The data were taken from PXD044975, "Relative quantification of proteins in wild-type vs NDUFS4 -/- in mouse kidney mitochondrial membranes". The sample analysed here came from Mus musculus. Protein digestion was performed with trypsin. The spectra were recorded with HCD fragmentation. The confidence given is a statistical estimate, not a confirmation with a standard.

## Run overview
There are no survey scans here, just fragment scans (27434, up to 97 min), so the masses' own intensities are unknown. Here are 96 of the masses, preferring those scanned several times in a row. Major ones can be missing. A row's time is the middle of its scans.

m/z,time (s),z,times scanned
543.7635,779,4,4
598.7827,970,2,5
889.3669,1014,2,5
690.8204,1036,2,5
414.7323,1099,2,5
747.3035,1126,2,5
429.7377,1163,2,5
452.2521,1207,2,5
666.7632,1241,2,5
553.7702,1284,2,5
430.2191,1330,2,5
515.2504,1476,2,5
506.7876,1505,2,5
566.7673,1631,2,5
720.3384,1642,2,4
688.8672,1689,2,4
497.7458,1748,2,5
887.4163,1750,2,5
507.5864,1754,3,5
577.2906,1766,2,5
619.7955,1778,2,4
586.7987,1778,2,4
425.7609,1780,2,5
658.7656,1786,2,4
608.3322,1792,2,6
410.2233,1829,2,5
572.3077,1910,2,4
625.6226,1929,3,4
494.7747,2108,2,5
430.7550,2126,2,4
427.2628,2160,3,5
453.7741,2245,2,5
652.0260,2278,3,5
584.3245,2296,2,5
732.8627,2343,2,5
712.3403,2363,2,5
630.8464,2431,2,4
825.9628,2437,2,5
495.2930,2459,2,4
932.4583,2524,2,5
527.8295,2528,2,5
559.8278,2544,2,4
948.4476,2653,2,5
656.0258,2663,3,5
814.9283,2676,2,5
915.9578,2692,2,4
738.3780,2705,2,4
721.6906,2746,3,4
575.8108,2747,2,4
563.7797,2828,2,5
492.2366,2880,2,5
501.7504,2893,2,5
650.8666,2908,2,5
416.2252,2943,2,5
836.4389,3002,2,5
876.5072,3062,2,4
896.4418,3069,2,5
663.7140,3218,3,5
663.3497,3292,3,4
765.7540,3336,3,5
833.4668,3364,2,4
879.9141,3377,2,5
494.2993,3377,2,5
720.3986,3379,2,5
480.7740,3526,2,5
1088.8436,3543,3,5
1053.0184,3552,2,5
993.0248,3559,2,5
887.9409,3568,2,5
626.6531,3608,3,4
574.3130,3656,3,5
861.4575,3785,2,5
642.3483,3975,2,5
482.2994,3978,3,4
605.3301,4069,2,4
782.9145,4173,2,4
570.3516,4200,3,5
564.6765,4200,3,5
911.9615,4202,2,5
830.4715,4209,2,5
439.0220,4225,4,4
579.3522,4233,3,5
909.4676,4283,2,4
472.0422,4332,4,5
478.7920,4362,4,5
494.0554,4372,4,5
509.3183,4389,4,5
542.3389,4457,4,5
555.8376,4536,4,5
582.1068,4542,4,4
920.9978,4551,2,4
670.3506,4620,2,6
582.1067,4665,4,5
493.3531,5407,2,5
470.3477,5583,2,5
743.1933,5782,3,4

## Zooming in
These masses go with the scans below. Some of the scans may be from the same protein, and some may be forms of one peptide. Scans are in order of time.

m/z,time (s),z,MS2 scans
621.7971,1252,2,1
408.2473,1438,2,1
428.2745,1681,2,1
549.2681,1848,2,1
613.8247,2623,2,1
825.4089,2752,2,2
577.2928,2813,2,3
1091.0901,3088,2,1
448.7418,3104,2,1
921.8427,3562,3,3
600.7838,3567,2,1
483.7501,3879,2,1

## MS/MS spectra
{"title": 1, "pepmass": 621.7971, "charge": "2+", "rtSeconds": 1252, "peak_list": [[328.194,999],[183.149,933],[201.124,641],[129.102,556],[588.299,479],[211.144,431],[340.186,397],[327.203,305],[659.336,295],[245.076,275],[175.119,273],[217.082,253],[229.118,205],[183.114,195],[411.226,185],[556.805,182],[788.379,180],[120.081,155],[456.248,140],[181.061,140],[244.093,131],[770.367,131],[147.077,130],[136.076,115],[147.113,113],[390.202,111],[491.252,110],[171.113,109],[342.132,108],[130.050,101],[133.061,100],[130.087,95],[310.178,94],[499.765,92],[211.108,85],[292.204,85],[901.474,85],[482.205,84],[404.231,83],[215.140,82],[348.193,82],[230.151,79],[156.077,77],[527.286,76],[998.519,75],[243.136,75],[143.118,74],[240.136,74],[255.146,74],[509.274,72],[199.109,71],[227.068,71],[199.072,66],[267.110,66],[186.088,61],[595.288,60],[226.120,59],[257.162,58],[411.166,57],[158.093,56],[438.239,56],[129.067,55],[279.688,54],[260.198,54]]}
What it could be: {"DEPLEAPTKEN": "secure"}
Protein: Erlin-2 (Erlin2, Q8BFZ9)
Peaks accounted for:
133.061	y(1)+ +N
390.202	y(3)+ +KE
491.252	y(4)+ +T
588.299	y(5)+ +P
659.336	y(6)+ +A
788.379	y(7)+ +E
901.474	y(8)+ +L
998.519	y(9)+ +P
499.765	y(9)++
245.076	b(2)+ +DE
342.132	b(3)+ +P
244.093	y(2)-H2O+
770.367	y(7)-H2O+
227.068	b(2)-H2O+
217.082	a(2)+
327.203	internal-PTK
340.186	internal-EPL
411.226	internal-PLEA
456.248	internal-PTKE

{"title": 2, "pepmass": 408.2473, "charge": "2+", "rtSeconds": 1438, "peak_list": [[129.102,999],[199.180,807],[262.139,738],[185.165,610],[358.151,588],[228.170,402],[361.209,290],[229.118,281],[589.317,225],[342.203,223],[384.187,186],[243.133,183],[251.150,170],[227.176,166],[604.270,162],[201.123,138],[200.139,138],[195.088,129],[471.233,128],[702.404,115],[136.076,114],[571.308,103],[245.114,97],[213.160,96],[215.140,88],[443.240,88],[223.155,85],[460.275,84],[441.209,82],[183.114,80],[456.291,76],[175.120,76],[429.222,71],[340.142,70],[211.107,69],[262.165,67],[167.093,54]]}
What it could be: {"ILEVVKD": "secure"}
Protein: Cytochrome c oxidase subunit 5A, mitochondrial (Cox5a, P12787)
Peaks accounted for:
262.139	y(2)+ +KD
361.209	y(3)+ +V
460.275	y(4)+ +V
589.317	y(5)+ +E
702.404	y(6)+ +L
227.176	b(2)+ +IL
245.114	y(2)-NH3+
571.308	y(5)-H2O+
199.180	a(2)+
342.203	internal-LEV

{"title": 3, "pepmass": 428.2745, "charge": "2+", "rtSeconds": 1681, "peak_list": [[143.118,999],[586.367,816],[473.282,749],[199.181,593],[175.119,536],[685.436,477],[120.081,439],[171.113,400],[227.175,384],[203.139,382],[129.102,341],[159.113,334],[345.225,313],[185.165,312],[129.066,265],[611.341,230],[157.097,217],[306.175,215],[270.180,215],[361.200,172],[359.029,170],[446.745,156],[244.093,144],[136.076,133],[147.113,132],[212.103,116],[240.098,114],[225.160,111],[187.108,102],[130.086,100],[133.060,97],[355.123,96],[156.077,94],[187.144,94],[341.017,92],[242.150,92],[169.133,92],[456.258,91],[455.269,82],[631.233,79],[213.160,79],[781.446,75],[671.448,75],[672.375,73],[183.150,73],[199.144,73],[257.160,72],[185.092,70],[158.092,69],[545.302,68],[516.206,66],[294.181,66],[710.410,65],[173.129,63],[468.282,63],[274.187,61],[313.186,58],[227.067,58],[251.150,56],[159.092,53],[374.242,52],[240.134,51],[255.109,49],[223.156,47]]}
What it could be: {"GLVIQAVR": "secure"}
Protein: Erlin-2 (Erlin2, Q8BFZ9)
Peaks accounted for:
175.119	y(1)+ +R
274.187	y(2)+ +V
345.225	y(3)+ +A
473.282	y(4)+ +Q
586.367	y(5)+ +I
685.436	y(6)+ +V
171.113	b(2)+ +GL
270.180	b(3)+ +V
158.092	y(1)-NH3+
257.160	y(2)-NH3+
455.269	y(4)-H2O+
456.258	y(4)-NH3+
143.118	a(2)+
313.186	internal-IQA

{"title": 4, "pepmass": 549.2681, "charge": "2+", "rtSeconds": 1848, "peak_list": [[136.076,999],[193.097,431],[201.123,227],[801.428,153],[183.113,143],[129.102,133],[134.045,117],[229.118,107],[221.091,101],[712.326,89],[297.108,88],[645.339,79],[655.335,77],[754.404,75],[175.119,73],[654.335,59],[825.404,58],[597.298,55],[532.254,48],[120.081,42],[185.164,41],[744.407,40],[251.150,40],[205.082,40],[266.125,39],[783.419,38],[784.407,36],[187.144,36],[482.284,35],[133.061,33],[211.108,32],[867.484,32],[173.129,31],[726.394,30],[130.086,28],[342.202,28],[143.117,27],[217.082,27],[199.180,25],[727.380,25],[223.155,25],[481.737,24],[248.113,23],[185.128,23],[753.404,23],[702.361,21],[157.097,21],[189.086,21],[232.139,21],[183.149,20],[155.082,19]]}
What it could be: {"KGMNTLVGYD": "secure"}
Protein: Cytochrome c oxidase subunit 5A, mitochondrial (Cox5a, P12787)
Peaks accounted for:
134.045	y(1)+ +D
297.108	y(2)+ +Y
532.254	b(5)+
645.339	b(6)+ +L
744.407	b(7)+ +V
801.428	b(8)+ +G
726.394	b(7)-H2O+
727.380	b(7)-NH3+
783.419	b(8)-H2O+
784.407	b(8)-NH3+
129.102	internal-VG-CO
157.097	internal-VG
193.097	internal-GY-CO
221.091	internal-GY
136.076	Y immonium

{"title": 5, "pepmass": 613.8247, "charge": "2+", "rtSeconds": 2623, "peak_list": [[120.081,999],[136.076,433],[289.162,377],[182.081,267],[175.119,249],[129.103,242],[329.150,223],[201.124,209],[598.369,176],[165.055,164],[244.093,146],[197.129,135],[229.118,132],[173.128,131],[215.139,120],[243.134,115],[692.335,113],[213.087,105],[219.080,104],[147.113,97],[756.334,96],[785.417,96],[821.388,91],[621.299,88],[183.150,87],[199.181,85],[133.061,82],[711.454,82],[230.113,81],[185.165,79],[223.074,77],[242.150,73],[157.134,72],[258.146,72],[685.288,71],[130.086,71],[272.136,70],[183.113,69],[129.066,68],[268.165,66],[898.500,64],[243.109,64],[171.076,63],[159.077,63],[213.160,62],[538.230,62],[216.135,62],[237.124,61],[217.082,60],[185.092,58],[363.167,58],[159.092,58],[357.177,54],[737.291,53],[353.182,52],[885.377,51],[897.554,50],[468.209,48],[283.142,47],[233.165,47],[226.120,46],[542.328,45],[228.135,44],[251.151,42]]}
What it could be: {"SKINVNEIFY": "favoured"}
Protein: Ras-related protein Rap-1A (Rap1a, P62835) (or a close relative), if the peptide is right
Peaks accounted for:
182.081	y(1)+ +Y
329.150	y(2)+ +F
216.135	b(2)+ +SK
542.328	b(5)+ +INV
785.417	b(7)+ +NE
898.500	b(8)+ +I
357.177	internal-NEI
120.081	F immonium
136.076	Y immonium

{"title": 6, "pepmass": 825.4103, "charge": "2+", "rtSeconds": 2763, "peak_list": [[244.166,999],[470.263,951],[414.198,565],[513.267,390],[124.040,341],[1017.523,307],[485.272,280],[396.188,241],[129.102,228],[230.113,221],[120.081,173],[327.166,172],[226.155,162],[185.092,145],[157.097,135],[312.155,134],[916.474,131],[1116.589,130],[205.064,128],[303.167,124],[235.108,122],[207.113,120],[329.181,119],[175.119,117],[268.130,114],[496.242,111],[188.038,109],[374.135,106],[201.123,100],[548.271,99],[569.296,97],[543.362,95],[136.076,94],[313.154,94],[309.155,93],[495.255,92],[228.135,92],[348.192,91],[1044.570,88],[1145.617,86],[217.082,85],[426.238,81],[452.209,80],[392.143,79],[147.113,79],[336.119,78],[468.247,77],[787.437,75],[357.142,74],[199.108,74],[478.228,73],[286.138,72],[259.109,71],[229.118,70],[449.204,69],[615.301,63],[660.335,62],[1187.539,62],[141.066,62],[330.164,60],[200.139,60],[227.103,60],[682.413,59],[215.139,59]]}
What it could be: {"GM(+15.99)N(+0.98)TLVGYDLVPEPK": "probable"}
Protein: Cytochrome c oxidase subunit 5A, mitochondrial (Cox5a, P12787)
Peaks accounted for:
147.113	y(1)+ +K
244.166	y(2)+ +P
470.263	y(4)+ +PE
682.413	y(6)+ +LV
1017.523	y(9)+ +GYD
1116.589	y(10)+ +V
205.064	b(2)+ +GM(+15.99)
129.102	y(1)-H2O+
226.155	y(2)-H2O+
141.066	b(2)-CH4SO+
357.142	b(4)-CH4SO+
569.296	b(6)-CH4SO+
312.155	internal-N(+0.98)TL-H2O
330.164	internal-N(+0.98)TL
336.119	internal-GYD
449.204	internal-GYDL
136.076	Y immonium

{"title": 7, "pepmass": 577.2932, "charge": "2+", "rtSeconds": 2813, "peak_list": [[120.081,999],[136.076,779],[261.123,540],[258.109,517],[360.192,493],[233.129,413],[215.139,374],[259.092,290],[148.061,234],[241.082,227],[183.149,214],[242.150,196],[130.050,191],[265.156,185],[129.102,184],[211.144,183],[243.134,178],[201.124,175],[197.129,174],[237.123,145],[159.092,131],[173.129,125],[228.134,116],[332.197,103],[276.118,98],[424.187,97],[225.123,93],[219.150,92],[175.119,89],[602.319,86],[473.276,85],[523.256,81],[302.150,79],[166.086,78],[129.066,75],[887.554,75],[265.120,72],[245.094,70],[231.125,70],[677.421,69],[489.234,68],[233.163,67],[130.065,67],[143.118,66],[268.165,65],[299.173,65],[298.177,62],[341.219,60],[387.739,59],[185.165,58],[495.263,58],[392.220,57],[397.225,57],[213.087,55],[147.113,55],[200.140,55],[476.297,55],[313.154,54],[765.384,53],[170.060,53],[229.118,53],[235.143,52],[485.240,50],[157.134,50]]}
What it could be: {"EIYPYVIQE": "secure"}
Protein: Cytochrome c oxidase subunit 5A, mitochondrial (Cox5a, P12787)
Peaks accounted for:
148.061	y(1)+ +E
276.118	y(2)+ +Q
243.134	b(2)+ +EI
765.384	b(6)+
130.050	y(1)-H2O+
258.109	y(2)-H2O+
259.092	y(2)-NH3+
225.123	b(2)-H2O+
485.240	b(4)-H2O+
215.139	a(2)+
341.219	internal-VIQ
360.192	internal-PYV
424.187	internal-YPY
473.276	internal-PYVI
523.256	internal-YPYV
136.076	Y immonium

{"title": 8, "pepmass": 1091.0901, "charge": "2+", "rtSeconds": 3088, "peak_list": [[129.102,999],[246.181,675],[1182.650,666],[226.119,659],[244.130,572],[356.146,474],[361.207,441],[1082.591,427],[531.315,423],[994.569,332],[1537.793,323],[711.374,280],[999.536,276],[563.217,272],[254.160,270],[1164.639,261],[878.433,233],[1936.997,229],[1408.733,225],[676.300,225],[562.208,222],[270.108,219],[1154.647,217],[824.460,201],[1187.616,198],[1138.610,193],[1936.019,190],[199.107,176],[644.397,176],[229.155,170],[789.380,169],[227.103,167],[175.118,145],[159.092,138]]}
What it could be: {"RPTLNELGISTPEELGLDKV": "secure"}
Protein: Cytochrome c oxidase subunit 5A, mitochondrial (Cox5a, P12787)
Peaks accounted for:
246.181	y(2)+ +KV
361.207	y(3)+ +D
531.315	y(5)+ +GL
644.397	y(6)+ +L
999.536	y(9)+ +PEE
1187.616	y(11)+ +ST
254.160	b(2)+ +RP
711.374	b(6)+
824.460	b(7)+ +L
994.569	b(9)+ +GI
1182.650	b(11)+ +ST
1408.733	b(13)+ +PE
1537.793	b(14)+ +E
1936.019	b(18)+
229.155	y(2)-NH3+
1164.639	b(11)-H2O+
1154.647	a(11)+
1082.591	p-NH3++
199.107	internal-PT
227.103	internal-PE
244.130	internal-DK
356.146	internal-PEE

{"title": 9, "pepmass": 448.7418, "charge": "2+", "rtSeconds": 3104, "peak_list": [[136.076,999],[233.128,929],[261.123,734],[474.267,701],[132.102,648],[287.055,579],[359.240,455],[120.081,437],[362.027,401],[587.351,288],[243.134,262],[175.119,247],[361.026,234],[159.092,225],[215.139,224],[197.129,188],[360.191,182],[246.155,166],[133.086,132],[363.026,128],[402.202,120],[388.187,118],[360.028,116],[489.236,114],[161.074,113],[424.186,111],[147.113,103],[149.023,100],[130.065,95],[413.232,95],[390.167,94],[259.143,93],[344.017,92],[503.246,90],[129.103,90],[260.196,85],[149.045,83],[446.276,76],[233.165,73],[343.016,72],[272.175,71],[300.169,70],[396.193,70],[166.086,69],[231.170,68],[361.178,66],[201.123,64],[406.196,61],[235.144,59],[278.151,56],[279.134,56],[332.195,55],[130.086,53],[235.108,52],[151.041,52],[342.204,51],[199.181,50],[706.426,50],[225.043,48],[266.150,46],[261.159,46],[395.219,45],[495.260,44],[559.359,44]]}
What it could be: {"EIYPYVI": "uncertain"}
Protein: Cytochrome c oxidase subunit 5A, mitochondrial (Cox5a, P12787), if the peptide is right
Peaks accounted for:
132.102	y(1)+ +I
231.170	y(2)+ +V
243.134	b(2)+ +EI
406.196	b(3)+ +Y
503.246	b(4)+ +P
388.187	b(3)-H2O+
215.139	a(2)+
360.191	internal-PYV
424.186	internal-YPY
136.076	Y immonium

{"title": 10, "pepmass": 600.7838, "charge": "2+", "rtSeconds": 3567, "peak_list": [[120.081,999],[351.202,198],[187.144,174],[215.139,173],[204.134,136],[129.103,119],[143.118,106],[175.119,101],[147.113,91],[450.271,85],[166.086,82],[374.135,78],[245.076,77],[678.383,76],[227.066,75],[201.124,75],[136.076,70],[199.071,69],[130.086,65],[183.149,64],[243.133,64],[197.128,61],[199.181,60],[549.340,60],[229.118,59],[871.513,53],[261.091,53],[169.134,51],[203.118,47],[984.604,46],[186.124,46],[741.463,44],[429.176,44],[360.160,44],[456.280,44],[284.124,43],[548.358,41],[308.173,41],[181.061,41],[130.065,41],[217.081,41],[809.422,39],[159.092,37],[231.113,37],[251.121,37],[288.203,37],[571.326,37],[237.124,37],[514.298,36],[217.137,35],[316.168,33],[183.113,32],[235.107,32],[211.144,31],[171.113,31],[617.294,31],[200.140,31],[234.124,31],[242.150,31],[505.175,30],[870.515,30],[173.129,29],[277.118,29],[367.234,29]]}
What it could be: {"EDFMEVVFGK": "secure"}
Protein: Peroxisomal multifunctional enzyme type 2 (Hsd17b4, P51660)
Peaks accounted for:
147.113	y(1)+ +K
204.134	y(2)+ +G
351.202	y(3)+ +F
450.271	y(4)+ +V
549.340	y(5)+ +V
678.383	y(6)+ +E
809.422	y(7)+ +M
245.076	b(2)+ +ED
129.103	y(1)-H2O+
130.086	y(1)-NH3+
186.124	y(2)-H2O+
227.066	b(2)-H2O+
374.135	b(3)-H2O+
505.175	b(4)-H2O+
217.081	a(2)+
201.124	internal-EV-CO
229.118	internal-EV
261.091	internal-ME
360.160	internal-MEV
120.081	F immonium

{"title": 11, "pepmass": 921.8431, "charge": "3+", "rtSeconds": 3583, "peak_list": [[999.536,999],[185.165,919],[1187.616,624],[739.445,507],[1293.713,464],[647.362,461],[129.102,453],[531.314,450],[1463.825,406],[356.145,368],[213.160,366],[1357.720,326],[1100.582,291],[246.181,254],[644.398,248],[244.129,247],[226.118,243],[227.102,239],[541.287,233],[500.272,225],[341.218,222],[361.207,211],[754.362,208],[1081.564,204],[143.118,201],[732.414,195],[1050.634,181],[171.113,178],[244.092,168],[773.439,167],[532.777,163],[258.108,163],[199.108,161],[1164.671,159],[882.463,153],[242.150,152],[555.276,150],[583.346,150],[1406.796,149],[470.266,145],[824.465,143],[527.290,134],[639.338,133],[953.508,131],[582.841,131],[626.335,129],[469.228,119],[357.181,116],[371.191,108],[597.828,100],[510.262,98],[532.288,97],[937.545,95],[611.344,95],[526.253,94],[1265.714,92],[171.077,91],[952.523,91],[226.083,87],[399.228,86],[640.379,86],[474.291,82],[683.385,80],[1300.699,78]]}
Relative to scan 8, the neutral mass is about 582.34 Da heavier. Recurring here: scan 8's y(2)+, y(3)+, y(5)+, y(6)+, y(9)+ and y(11)+. Moved by the same mass: that scan's b(6)+ to 1293.713 (b(11)+ here), b(7)+ to 1406.796 (b(12)+ here).
What it could be: {"VIQELRPTLNELGISTPEELGLDKV": "secure"}
Protein: Cytochrome c oxidase subunit 5A, mitochondrial (Cox5a, P12787)
Peaks accounted for:
246.181	y(2)+ +KV
361.207	y(3)+ +D
474.291	y(4)+ +L
531.314	y(5)+ +G
644.398	y(6)+ +L
773.439	y(7)+ +E
999.536	y(9)+ +PE
500.272	y(9)++
1100.582	y(10)+ +T
1187.616	y(11)+ +S
1300.699	y(12)+ +I
1357.720	y(13)+ +G
213.160	b(2)+ +VI
341.218	b(3)+ +Q
470.266	b(4)+ +E
583.346	b(5)+ +L
739.445	b(6)+ +R
937.545	b(8)+ +PT
1050.634	b(9)+ +L
1164.671	b(10)+ +N
582.841	b(10)++
1293.713	b(11)+ +E
647.362	b(11)++
1406.796	b(12)+ +L
1463.825	b(13)+ +G
732.414	b(13)++
185.165	a(2)+
1265.714	a(11)+
143.118	internal-LG-CO
171.113	internal-LG
199.108	internal-PT
226.083	internal-NE-H2O
227.102	internal-PE
242.150	internal-IQ
244.092	internal-NE
244.129	internal-DK
258.108	internal-QE
356.145	internal-PEE
371.191	internal-IQE
469.228	internal-PEEL
526.253	internal-PEELG
527.290	internal-QELR
555.276	internal-PTLNE
639.338	internal-PEELGL

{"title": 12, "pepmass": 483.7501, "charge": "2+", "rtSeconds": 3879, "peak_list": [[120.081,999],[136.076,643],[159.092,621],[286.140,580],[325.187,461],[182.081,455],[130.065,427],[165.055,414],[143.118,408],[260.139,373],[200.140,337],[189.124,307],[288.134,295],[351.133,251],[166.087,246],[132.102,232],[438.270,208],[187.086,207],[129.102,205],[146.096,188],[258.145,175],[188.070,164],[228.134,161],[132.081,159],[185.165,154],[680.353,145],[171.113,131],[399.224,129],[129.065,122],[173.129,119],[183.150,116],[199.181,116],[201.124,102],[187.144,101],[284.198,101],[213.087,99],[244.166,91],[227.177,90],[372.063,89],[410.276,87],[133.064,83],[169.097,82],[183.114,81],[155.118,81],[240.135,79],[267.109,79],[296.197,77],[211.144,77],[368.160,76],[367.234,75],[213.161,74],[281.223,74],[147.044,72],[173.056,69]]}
What it could be: {"DGLLVTWY": "favoured"}
Protein: Protein FAM151A (Fam151a, Q8QZW3), if the peptide is right
Peaks accounted for:
182.081	y(1)+ +Y
368.160	y(2)+ +W
173.056	b(2)+ +DG
286.140	b(3)+ +L
399.224	b(4)+ +L
258.145	a(3)+
284.198	internal-GLL
136.076	Y immonium
159.092	W immonium

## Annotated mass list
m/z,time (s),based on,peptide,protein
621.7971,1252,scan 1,DEPLEAPTKEN,Erlin2
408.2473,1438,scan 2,ILEVVKD,Cox5a
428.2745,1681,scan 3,GLVIQAVR,Erlin2
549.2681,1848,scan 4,KGMNTLVGYD,Cox5a
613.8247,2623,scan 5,SKINVNEIFY (uncertain),"Rap1a (or a close relative), if the peptide is right"
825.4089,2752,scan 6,GM(+15.99)N(+0.98)TLVGYDLVPEPK,Cox5a
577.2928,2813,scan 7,EIYPYVIQE,Cox5a
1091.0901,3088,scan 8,RPTLNELGISTPEELGLDKV,Cox5a
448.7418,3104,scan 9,EIYPYVI (only a guess),"Cox5a, if the peptide is right"
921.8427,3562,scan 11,VIQELRPTLNELGISTPEELGLDKV,Cox5a
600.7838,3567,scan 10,EDFMEVVFGK,Hsd17b4
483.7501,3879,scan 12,DGLLVTWY (uncertain),"Fam151a, if the peptide is right"

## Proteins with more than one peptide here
- Scans 1 and 3: 2 peptides of Erlin-2 (Erlin2, Q8BFZ9). These scans cover residues 162-169 and 330-340 of its 340 residues.
- Scans 2, 4, 6, 7, 8 and 11: 6 peptides of Cytochrome c oxidase subunit 5A, mitochondrial (Cox5a, P12787). These scans cover residues 68-83, 104-110 and 117-146 of its 146 residues. Scan 9 may belong here too.